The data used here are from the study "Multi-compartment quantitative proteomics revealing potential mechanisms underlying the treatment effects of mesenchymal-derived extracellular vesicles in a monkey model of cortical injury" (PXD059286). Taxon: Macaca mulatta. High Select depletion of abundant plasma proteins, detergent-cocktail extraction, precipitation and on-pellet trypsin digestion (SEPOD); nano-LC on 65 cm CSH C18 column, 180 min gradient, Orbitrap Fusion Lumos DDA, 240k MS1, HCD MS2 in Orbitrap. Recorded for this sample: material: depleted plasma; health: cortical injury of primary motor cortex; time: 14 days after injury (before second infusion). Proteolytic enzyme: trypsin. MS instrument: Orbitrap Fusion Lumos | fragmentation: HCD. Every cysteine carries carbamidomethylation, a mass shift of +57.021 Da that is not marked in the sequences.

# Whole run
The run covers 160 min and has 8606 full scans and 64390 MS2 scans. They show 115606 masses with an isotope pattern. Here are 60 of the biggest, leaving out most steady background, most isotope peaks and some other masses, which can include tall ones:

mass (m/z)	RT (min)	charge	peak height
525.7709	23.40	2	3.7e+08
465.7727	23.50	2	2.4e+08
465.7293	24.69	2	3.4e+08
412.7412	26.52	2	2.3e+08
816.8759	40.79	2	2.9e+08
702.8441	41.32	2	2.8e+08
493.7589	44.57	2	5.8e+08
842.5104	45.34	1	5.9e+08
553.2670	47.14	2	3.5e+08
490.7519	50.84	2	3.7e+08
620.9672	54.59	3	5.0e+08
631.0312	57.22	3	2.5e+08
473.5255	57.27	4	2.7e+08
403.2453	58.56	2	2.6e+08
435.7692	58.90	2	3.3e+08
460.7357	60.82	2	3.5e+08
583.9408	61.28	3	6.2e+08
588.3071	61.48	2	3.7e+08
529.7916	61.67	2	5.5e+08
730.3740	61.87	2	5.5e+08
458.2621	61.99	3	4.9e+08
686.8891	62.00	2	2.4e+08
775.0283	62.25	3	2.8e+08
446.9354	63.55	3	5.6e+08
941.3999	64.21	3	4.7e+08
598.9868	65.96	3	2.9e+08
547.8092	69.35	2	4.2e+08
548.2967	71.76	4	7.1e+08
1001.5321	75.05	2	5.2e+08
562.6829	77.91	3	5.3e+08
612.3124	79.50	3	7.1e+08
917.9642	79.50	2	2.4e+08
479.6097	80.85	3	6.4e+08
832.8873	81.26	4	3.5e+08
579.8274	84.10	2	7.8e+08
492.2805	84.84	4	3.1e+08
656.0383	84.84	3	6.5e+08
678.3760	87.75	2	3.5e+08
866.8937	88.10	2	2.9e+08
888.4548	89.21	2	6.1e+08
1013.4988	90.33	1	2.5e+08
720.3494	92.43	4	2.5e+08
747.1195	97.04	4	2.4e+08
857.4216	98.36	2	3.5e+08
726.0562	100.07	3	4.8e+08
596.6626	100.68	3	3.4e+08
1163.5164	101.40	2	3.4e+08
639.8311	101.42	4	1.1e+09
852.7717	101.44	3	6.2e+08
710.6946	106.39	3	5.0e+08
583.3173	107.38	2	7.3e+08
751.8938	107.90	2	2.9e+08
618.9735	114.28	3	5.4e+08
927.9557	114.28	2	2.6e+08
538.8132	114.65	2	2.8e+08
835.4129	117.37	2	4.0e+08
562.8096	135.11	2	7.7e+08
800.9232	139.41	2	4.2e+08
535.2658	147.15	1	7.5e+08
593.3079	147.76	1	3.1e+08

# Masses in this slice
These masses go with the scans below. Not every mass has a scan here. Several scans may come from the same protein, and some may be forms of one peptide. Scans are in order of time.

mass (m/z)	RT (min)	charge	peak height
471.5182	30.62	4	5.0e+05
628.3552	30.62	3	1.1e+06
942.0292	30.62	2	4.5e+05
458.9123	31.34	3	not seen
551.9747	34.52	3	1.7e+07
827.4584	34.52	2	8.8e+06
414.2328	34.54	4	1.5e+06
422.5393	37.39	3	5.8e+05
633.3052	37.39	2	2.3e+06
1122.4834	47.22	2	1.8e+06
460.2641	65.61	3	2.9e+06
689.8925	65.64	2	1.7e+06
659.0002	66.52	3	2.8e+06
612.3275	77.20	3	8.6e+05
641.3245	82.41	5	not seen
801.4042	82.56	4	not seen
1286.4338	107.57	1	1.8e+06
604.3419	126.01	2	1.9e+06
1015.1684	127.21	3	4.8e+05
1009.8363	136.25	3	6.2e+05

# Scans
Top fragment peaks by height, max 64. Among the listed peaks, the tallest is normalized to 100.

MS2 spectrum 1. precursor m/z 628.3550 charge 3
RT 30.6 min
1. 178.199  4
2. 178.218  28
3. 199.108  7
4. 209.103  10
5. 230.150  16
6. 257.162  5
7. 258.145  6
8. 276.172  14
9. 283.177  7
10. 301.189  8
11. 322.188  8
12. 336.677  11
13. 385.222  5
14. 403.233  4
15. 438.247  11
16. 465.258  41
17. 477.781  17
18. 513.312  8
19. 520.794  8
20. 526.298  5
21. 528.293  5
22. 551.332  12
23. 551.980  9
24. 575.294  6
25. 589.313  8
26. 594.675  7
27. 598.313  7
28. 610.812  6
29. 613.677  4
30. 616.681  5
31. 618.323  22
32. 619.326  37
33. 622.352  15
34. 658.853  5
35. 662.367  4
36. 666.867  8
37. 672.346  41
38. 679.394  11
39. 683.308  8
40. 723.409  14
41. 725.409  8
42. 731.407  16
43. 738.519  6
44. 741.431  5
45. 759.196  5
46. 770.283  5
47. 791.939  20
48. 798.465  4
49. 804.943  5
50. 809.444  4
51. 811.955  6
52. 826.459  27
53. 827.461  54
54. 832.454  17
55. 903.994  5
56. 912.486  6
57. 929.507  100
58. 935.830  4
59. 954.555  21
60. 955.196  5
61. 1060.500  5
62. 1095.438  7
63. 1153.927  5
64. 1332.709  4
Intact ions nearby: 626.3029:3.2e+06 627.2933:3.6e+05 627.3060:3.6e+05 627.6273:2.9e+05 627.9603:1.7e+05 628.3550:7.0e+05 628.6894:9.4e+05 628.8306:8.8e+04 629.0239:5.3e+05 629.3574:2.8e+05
Assignments: internal-PT (199.11), internal-AH (209.10), b2+ (230.15), y2-H2O+ (257.16), y2-NH3+ (258.15), b5++ (276.17), b3-H2O+ (283.18), b3+ (301.19), internal-AHI (322.19), y3-H2O+ (385.22), y3+ (403.23), b4+ (438.25), y8++ (465.26), b8++ (477.78), y9-NH3++ (520.79), y13+++ (528.29), b5+ (551.33), y14+++ (551.98), y15+++ (594.68), y5+ (618.32), precursor-H2O+++ (622.35), b6-NH3+ (662.37), y11++ (666.87), b6+ (679.39), y12++ (723.41), y6+ (731.41), y13++ (791.94), a7+ (798.47), b14++ (804.94), b7+ (826.46), y14++ (827.46), y7+ (832.45), y8-NH3+ (912.49), y8+ (929.51), b8+ (954.56)
What it could be:
  TKAHIQFKPTLSQQQK | 0.99

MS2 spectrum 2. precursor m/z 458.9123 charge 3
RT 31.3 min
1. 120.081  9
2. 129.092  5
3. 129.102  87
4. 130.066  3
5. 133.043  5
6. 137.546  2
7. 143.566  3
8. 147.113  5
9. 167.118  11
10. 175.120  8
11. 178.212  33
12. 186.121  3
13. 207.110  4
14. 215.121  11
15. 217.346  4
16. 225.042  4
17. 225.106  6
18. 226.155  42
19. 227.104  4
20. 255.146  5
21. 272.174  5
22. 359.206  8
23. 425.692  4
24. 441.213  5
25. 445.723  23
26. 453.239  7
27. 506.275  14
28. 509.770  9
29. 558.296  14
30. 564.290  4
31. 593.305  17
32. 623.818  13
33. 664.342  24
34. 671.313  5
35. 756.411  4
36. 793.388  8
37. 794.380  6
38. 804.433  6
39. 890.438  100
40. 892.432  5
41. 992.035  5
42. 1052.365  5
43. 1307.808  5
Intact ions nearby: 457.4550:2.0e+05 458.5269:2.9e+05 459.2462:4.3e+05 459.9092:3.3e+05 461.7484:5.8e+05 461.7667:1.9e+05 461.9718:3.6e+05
Assignments: F immonium (120.08), y1+ (175.12), internal-PK (226.16), internal-PE (227.10), y2-NH3+ (255.15), y2+ (272.17), y3+ (359.21), y8++ (445.72), precursor-NH3+++ (453.24), y4+ (506.28), y9++ (509.77), y10++ (558.30), y5+ (593.31), y11++ (623.82), y6+ (664.34), y7+ (793.39), y8+ (890.44)
What it could be:
  KMPKPEASFSPR | 0.99

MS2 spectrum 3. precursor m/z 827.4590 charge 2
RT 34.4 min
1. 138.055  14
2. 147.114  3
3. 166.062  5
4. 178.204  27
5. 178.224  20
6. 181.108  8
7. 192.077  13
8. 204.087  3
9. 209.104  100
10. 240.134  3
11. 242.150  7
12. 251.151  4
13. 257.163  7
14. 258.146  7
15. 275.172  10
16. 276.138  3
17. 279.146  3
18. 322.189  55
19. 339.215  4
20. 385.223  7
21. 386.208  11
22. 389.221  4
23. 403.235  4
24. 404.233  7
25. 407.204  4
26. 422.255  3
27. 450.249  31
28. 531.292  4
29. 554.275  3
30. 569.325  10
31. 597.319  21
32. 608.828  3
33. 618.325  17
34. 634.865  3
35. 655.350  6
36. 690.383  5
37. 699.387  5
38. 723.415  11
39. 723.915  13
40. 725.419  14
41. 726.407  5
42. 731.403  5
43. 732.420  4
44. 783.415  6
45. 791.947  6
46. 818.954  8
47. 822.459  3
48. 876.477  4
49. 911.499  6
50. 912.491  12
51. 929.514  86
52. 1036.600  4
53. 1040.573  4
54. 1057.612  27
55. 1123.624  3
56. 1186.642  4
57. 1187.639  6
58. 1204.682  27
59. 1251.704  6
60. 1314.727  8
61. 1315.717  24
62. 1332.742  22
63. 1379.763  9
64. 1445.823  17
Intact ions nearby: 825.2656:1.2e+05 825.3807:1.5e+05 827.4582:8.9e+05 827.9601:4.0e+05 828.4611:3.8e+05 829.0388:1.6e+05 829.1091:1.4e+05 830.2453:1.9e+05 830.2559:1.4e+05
Against scan 1, this peptide measures about 229.14 Da lighter. Recurring here: scan 1's y3+, y5+, y6+, y8+, y12++ and y13++. Shifted by that mass: that scan's b4+ to 209.10 (b2+ here), b5+ to 322.19 (b3+ here), b6+ to 450.25 (b4+ here), b7+ to 597.32 (b5+ here), b8+ to 725.42 (b6+ here).
Assignments: y1+ (147.11), a2+ (181.11), b2+ (209.10), internal-IQ (242.15), internal-HI (251.15), y2-H2O+ (257.16), y2-NH3+ (258.15), y2+ (275.17), internal-QF (276.14), b3+ (322.19), y3-H2O+ (385.22), y3-NH3+ (386.21), internal-IQF (389.22), y3+ (403.24), internal-QFK (404.23), a4+ (422.26), b4+ (450.25), y4+ (531.29), a5+ (569.33), b5+ (597.32), y5+ (618.33), internal-PTLSQQ (655.35), b12++ (690.38), y12++ (723.42), y12++ 13C (723.92), b6+ (725.42), y6+ (731.40), y13++ (791.95), precursor-NH3++ (818.95), b7+ (822.46), y8-H2O+ (911.50), y8-NH3+ (912.49), y8+ (929.51), b9+ (1036.60), y9-NH3+ (1040.57), y9+ (1057.61), b10+ (1123.62), y10-NH3+ (1187.64), y10+ (1204.68), b11+ (1251.70), y11-H2O+ (1314.73), y11-NH3+ (1315.72), y11+ (1332.74), b12+ (1379.76), y12+ (1445.82)
What it could be:
  AHIQFKPTLSQQQK | 0.99

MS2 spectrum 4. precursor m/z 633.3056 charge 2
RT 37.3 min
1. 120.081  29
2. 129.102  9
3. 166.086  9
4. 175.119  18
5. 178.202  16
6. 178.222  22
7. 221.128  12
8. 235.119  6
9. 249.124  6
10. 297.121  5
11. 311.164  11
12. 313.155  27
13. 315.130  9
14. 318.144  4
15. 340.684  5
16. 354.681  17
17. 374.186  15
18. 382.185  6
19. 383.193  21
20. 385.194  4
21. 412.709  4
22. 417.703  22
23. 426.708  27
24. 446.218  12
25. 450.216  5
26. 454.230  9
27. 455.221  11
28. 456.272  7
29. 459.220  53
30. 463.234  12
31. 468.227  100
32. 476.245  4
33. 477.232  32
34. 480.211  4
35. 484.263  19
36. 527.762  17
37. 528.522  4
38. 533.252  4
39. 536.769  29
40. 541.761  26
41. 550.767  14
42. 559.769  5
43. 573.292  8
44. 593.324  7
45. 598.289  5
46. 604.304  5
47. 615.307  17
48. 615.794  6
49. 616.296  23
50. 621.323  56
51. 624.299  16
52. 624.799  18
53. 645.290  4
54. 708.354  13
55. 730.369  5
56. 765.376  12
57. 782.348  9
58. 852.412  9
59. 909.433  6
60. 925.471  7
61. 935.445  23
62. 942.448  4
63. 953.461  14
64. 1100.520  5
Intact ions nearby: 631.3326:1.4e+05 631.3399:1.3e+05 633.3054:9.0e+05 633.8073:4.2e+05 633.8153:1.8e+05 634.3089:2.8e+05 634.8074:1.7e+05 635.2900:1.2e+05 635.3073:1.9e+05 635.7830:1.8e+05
Assignments: F immonium (120.08), y1+ (166.09), internal-TF-CO (221.13), internal-TF (249.12), b5++ (311.16), y2+ (313.16), b6++ (354.68), b7-H2O++ (374.19), b7++ (383.19), b3+ (385.19), b8-H2O++ (417.70), b8++ (426.71), a4+ (456.27), b9-H2O++ (468.23), b9++ (477.23), b4+ (484.26), b10-H2O++ (541.76), b10++ (550.77), a5+ (593.32), b5+ (621.32), precursor-H2O++ (624.30), precursor-NH3++ (624.80), y6+ (645.29), b6+ (708.35), b7+ (765.38), y7+ (782.35), b8+ (852.41), b9-H2O+ (935.45), b9+ (953.46), b10+ (1100.52)
What it could be:
  NRNVHSGSTFF | 0.99

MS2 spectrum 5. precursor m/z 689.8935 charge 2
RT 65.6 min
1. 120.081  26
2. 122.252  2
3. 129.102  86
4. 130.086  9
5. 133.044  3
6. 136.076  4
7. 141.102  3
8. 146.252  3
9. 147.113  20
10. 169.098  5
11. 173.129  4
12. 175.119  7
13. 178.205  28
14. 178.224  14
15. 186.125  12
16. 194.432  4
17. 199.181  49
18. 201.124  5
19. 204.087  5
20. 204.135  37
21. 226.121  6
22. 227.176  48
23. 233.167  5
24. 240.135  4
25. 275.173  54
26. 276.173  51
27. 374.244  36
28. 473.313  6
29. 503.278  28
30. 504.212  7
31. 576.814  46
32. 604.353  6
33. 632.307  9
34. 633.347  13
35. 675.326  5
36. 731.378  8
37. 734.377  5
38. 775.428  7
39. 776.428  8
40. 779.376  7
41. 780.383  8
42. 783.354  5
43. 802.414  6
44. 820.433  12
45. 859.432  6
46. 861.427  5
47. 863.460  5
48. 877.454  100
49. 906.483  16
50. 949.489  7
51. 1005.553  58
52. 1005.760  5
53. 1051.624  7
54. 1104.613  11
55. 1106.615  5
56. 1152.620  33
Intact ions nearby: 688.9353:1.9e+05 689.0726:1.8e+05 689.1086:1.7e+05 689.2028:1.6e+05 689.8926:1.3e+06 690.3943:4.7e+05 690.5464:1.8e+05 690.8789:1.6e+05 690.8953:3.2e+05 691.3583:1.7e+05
Assignments: F immonium (120.08), y1-H2O+ (129.10), y1-NH3+ (130.09), y1+ (147.11), y2-H2O+ (186.13), a2+ (199.18), y2+ (204.14), b2+ (227.18), y3+ (275.17), internal-FK (276.17), b3+ (374.24), y5+ (473.31), b9++ (503.28), y11++ (576.81), y6+ (604.35), y12++ (633.35), b7+ (775.43), y8-H2O+ (802.41), y8+ (820.43), y9-H2O+ (859.43), y9+ (877.45), b8+ (906.48), b9+ (1005.55), b10+ (1104.61), y11+ (1152.62)
What it could be:
  LLFKGSEMVVAGK | 0.99

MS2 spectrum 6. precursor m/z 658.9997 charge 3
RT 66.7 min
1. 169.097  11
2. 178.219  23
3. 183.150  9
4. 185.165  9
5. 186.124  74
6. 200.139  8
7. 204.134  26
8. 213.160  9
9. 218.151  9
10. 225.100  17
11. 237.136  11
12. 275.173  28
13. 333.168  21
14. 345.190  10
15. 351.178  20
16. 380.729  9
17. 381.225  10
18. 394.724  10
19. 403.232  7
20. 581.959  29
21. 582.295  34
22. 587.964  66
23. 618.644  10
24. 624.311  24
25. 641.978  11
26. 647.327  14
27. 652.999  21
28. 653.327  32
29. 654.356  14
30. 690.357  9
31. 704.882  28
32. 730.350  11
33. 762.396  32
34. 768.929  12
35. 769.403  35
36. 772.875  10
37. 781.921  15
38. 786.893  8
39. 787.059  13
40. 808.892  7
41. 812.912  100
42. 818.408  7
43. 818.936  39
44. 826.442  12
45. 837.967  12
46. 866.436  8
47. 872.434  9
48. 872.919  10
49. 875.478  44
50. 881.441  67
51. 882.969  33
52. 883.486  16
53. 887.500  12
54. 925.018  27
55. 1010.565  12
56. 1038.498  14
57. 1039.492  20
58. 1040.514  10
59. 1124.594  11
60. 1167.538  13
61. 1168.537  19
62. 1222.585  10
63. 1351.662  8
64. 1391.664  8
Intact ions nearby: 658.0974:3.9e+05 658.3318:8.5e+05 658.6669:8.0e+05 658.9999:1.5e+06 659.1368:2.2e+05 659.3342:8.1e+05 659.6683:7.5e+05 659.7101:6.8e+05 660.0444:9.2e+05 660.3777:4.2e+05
Assignments: a2+ (186.12), y2-H2O+ (200.14), y2+ (218.15), y3+ (275.17), b3-H2O+ (333.17), b3+ (351.18), y4+ (403.23), y15+++ (587.96), precursor-H2O+++ (653.00), precursor-NH3+++ (653.33), b12++ (730.35), y13++ (769.40), b13++ (786.89), y14++ (812.91), y15-H2O++ (872.43), y15-NH3++ (872.92), y15++ (881.44)
What it could be:
  NVHSGSTFFRYYLQGAK | 0.90

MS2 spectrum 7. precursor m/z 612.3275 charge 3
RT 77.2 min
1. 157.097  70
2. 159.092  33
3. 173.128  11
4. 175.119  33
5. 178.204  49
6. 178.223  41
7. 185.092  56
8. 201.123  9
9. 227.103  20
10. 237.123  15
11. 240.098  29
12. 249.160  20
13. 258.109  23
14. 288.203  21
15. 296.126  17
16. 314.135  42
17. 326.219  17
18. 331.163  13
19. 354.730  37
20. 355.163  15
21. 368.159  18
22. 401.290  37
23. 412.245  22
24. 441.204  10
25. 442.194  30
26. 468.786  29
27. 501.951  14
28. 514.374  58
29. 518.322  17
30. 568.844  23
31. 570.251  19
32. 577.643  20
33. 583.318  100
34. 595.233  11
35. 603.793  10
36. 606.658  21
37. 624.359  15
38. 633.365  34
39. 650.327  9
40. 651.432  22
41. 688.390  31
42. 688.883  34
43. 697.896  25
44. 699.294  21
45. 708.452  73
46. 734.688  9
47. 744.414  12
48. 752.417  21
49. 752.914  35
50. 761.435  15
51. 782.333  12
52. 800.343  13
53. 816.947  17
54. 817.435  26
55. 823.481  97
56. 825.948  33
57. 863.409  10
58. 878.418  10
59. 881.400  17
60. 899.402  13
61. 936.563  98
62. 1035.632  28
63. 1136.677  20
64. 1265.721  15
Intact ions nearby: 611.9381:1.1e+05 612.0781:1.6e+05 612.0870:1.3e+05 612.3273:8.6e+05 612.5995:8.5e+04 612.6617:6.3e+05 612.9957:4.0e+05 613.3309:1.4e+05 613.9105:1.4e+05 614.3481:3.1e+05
Assignments: a2+ (157.10), internal-TV-CO (173.13), y1+ (175.12), b2+ (185.09), internal-TV (201.12), internal-PE (227.10), internal-EQ-H2O (240.10), internal-EQ (258.11), y2+ (288.20), b3-H2O+ (296.13), b3+ (314.14), y5++ (326.22), y6++ (354.73), internal-PEQ (355.16), y3+ (401.29), y7++ (412.25), b4+ (442.19), y8++ (468.79), y4+ (514.37), y9++ (518.32), y10++ (568.84), b5+ (570.25), y15+++ (583.32), precursor-NH3+++ (606.66), y11-H2O++ (624.36), y11++ (633.37), y5+ (651.43), y12-H2O++ (688.39), y12-NH3++ (688.88), b6+ (699.29), y6+ (708.45), y13-H2O++ (752.42), y13-NH3++ (752.91), b7-H2O+ (782.33), b7+ (800.34), y14-H2O++ (816.95), y14-NH3++ (817.44), y7+ (823.48), y14++ (825.95), b8-H2O+ (881.40), y8+ (936.56), y9+ (1035.63), y10+ (1136.68), y11+ (1265.72)
What it could be:
  SPEQQETVLDGHLIIR | 0.95

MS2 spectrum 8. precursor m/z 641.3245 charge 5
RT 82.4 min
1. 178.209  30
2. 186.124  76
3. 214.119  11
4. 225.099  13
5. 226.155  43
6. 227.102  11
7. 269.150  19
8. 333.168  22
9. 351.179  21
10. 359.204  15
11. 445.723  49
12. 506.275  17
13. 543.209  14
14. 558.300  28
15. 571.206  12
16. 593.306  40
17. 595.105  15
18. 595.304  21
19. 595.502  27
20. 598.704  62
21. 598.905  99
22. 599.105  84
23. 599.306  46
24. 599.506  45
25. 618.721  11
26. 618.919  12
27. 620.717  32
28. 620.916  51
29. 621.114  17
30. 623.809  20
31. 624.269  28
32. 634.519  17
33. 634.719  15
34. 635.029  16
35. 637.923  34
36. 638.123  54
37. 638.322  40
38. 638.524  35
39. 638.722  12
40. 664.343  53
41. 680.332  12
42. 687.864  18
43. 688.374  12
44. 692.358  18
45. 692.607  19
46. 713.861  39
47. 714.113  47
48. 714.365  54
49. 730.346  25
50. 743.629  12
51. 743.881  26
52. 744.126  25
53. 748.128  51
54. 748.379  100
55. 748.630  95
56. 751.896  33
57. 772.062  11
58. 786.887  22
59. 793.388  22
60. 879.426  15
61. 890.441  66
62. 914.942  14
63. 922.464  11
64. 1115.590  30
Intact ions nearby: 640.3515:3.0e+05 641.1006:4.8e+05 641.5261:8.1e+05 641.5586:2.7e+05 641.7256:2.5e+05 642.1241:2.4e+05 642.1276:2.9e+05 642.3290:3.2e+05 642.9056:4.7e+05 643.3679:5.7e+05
Against scan 6, this peptide measures about 1227.61 Da heavier. The peaks in common include scan 6's b3+, b12++ and b13++.
Assignments: a2+ (186.12), b2+ (214.12), b3-H2O+ (333.17), b3+ (351.18), y3+ (359.20), y8++ (445.72), y4+ (506.28), y10++ (558.30), y5+ (593.31), y26^5 (598.70), y26^5 13C (598.91), y26^5 13C2 (599.11), y26^5 13C3 (599.31), precursor-NH3^5 (637.92), precursor-NH3^5 13C (638.12), precursor-NH3^5 13C2 (638.32), precursor-NH3^5 13C3 (638.52), y6+ (664.34), y12++ (687.86), b12++ (730.35), y14++ (751.90), b13++ (786.89), y7+ (793.39), b15++ (879.43), y8+ (890.44), b16++ (914.94), y24+++ (922.46), y10+ (1115.59)
What it could be:
  NVHSGSTFFRYYLQGAKMPKPEASFSPR | 0.99

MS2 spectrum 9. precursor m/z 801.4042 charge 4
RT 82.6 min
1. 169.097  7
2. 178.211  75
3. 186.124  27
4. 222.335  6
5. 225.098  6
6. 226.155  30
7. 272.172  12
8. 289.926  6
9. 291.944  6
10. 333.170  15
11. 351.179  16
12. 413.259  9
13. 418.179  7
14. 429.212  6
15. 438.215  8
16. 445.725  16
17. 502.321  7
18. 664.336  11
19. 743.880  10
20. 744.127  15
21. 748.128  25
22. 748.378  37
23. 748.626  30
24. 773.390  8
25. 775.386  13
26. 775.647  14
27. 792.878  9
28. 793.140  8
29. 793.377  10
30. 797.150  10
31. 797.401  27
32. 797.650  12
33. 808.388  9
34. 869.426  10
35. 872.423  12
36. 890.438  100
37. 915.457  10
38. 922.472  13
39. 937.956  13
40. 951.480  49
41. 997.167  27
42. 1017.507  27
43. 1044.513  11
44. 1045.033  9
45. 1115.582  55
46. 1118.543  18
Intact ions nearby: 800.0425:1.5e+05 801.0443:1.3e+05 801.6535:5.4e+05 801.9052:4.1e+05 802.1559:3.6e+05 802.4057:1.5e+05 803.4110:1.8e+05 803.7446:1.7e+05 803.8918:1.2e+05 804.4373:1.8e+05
The same neutral mass as scan 8, at another charge and at about the same time. The peaks in common include that scan's b3+, y6+, y7+, y8+, y8++, y10+ and y24+++.
Assignments: a2+ (186.12), internal-HS (225.10), internal-PK (226.16), y2+ (272.17), b3-H2O+ (333.17), b3+ (351.18), b4+ (438.22), y8++ (445.73), y6+ (664.34), y26++++ (748.13), y26++++ 13C (748.38), y26++++ 13C2 (748.63), y7-H2O+ (775.39), y7+ (793.38), precursor-NH3++++ (797.15), precursor-NH3++++ 13C (797.40), precursor-NH3++++ 13C2 (797.65), y8-H2O+ (872.42), y8+ (890.44), y24+++ (922.47), y25+++ (951.48), y26+++ (997.17), b18++ (1044.51), y10+ (1115.58)
What it could be:
  NVHSGSTFFRYYLQGAKMPKPEASFSPR | 0.90

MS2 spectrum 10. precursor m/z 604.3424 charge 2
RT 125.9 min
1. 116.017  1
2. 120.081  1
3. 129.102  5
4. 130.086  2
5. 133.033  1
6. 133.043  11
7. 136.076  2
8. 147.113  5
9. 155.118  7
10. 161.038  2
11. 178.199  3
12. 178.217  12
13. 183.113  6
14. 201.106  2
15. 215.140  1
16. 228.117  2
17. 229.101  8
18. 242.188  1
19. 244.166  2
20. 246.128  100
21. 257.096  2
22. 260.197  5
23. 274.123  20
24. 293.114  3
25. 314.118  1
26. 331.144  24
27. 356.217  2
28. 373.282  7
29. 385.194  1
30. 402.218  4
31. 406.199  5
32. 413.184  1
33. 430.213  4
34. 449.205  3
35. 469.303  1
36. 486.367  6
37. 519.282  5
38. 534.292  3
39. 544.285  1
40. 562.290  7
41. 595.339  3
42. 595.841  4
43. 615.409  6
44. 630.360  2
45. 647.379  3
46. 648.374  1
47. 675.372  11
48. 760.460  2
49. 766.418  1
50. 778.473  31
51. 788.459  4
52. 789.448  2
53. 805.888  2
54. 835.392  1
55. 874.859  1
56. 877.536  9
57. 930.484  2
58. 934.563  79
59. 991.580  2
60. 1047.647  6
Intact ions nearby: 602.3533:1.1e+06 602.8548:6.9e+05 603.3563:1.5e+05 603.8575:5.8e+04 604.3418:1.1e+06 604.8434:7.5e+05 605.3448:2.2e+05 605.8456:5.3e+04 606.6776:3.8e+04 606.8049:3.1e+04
Assignments: y1-H2O+ (129.10), y1-NH3+ (130.09), a1+ (133.04), Y immonium (136.08), y1+ (147.11), y2-H2O+ (242.19), a2+ (246.13), y2+ (260.20), b2+ (274.12), internal-YE (293.11), b3+ (331.14), internal-ELL (356.22), y3+ (373.28), a4+ (402.22), internal-YEL (406.20), b4+ (430.21), internal-GVYE (449.21), internal-ELLL (469.30), y4+ (486.37), internal-YELL (519.28), precursor-H2O++ (595.34), precursor-H2O++ 13C (595.84), y5+ (615.41), y6-H2O+ (760.46), y6+ (778.47), y7+ (877.54), b8-H2O+ (930.48), y8+ (934.56), y9+ (1047.65)
What it could be:
  CLGVYELLLK | 0.99

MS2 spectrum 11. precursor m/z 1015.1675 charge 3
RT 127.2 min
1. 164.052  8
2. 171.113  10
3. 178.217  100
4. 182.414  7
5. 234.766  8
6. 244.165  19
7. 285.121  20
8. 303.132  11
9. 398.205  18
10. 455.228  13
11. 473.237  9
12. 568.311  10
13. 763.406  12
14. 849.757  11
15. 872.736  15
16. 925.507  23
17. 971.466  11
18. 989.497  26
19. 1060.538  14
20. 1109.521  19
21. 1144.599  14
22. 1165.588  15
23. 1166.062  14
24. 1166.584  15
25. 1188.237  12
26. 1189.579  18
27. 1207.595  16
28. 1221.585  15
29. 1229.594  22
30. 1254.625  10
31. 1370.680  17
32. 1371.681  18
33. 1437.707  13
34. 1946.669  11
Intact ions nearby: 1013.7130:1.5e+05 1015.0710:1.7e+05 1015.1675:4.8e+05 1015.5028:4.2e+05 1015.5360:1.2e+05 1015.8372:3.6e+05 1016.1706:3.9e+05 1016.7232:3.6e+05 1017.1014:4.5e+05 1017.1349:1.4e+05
Assignments: b2+ (171.11), y2+ (244.17), internal-SGGT (303.13), b6-H2O+ (455.23), b6+ (473.24), b7-H2O+ (568.31), y7+ (763.41), y9-CH4SO+ (925.51), y9+ (989.50), y10+ (1060.54), y11-H2O+ (1189.58), y11+ (1207.60), y21++ (1229.59), y12+ (1370.68), y12+ 13C (1371.68), b14+ (1437.71)
What it could be:
  AVSGGTIQIENGYFVHYFAPEGLTTM(ox)PK | 0.90

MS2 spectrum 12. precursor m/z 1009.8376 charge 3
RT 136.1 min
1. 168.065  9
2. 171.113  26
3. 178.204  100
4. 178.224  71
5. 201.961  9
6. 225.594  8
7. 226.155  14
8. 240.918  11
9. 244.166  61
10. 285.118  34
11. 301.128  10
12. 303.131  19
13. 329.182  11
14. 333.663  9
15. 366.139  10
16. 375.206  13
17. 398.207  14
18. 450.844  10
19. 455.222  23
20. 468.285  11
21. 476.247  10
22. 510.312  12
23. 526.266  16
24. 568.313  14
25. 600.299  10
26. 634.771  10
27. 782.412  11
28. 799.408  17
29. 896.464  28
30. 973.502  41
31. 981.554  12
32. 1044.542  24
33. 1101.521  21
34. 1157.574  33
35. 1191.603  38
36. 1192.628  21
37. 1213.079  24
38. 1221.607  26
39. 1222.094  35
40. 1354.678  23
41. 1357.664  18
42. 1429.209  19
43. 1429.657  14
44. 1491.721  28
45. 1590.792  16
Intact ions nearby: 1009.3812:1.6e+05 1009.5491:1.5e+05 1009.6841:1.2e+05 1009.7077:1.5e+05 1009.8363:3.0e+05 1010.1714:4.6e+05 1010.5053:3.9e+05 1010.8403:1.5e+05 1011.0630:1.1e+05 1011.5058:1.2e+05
Relative to scan 11, this peptide measures about 15.99 Da lighter. Shared peaks include scan 11's b2+ and y2+. Moved by the same mass, divided by the ion's charge: that scan's y9+ to 973.50, y10+ to 1044.54, y11+ to 1191.60, y12+ to 1354.68, y21++ to 1221.61.
Assignments: b2+ (171.11), y2-H2O+ (226.16), y2+ (244.17), internal-HY (301.13), internal-SGGT (303.13), internal-GGTI (329.18), y3+ (375.21), b6-H2O+ (455.22), y4+ (476.25), b7-H2O+ (568.31), y9+ (973.50), y10+ (1044.54), y20++ (1157.57), y11+ (1191.60), y21-NH3++ (1213.08), y21++ (1221.61), y12+ (1354.68), y26++ (1429.21), y13+ (1491.72), y14+ (1590.79)
What it could be:
  AVSGGTIQIENGYFVHYFAPEGLTTMPK | 0.90

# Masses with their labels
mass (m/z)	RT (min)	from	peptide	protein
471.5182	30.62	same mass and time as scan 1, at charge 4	TKAHIQFKPTLSQQQK	Inter-alpha-trypsin inhibitor heavy chain 4 (G7ML30)
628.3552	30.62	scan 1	TKAHIQFKPTLSQQQK	Inter-alpha-trypsin inhibitor heavy chain 4 (G7ML30)
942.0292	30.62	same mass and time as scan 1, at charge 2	TKAHIQFKPTLSQQQK	Inter-alpha-trypsin inhibitor heavy chain 4 (G7ML30)
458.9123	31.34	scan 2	KMPKPEASFSPR	Inter-alpha-trypsin inhibitor heavy chain 4 (G7ML30)
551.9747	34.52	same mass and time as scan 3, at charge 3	AHIQFKPTLSQQQK	Inter-alpha-trypsin inhibitor heavy chain 4 (G7ML30)
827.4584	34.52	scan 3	AHIQFKPTLSQQQK	Inter-alpha-trypsin inhibitor heavy chain 4 (G7ML30)
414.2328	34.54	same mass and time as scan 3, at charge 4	AHIQFKPTLSQQQK	Inter-alpha-trypsin inhibitor heavy chain 4 (G7ML30)
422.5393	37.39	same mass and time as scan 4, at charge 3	NRNVHSGSTFF	Inter-alpha-trypsin inhibitor heavy chain 4 (G7ML30)
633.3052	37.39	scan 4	NRNVHSGSTFF	Inter-alpha-trypsin inhibitor heavy chain 4 (G7ML30)
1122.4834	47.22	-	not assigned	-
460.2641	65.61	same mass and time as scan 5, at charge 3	LLFKGSEMVVAGK	Inter-alpha-trypsin inhibitor heavy chain 4 (G7ML30)
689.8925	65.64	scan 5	LLFKGSEMVVAGK	Inter-alpha-trypsin inhibitor heavy chain 4 (G7ML30)
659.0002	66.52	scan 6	NVHSGSTFFRYYLQGAK	Inter-alpha-trypsin inhibitor heavy chain 4 (G7ML30)
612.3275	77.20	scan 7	SPEQQETVLDGHLIIR	Inter-alpha-trypsin inhibitor heavy chain 4 (G7ML30)
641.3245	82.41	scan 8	NVHSGSTFFRYYLQGAKMPKPEASFSPR	Inter-alpha-trypsin inhibitor heavy chain 4 (G7ML30)
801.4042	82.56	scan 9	NVHSGSTFFRYYLQGAKMPKPEASFSPR	Inter-alpha-trypsin inhibitor heavy chain 4 (G7ML30)
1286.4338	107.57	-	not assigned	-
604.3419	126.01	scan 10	CLGVYELLLK	Inter-alpha-trypsin inhibitor heavy chain 4 (G7ML30)
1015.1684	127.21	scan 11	AVSGGTIQIENGYFVHYFAPEGLTTM(ox)PK	Inter-alpha-trypsin inhibitor heavy chain 4 (G7ML30)
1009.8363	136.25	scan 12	AVSGGTIQIENGYFVHYFAPEGLTTMPK	Inter-alpha-trypsin inhibitor heavy chain 4 (G7ML30)

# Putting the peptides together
- Scans 1, 2, 3, 4, 5, 6, 7, 8, 9, 10, 11 and 12: 10 peptides of Inter-alpha-trypsin inhibitor heavy chain 4 (EGK_11564, G7ML30). These scans cover residues 153-162, 209-240, 246-273, 484-496 and 615-644 of its 931 residues.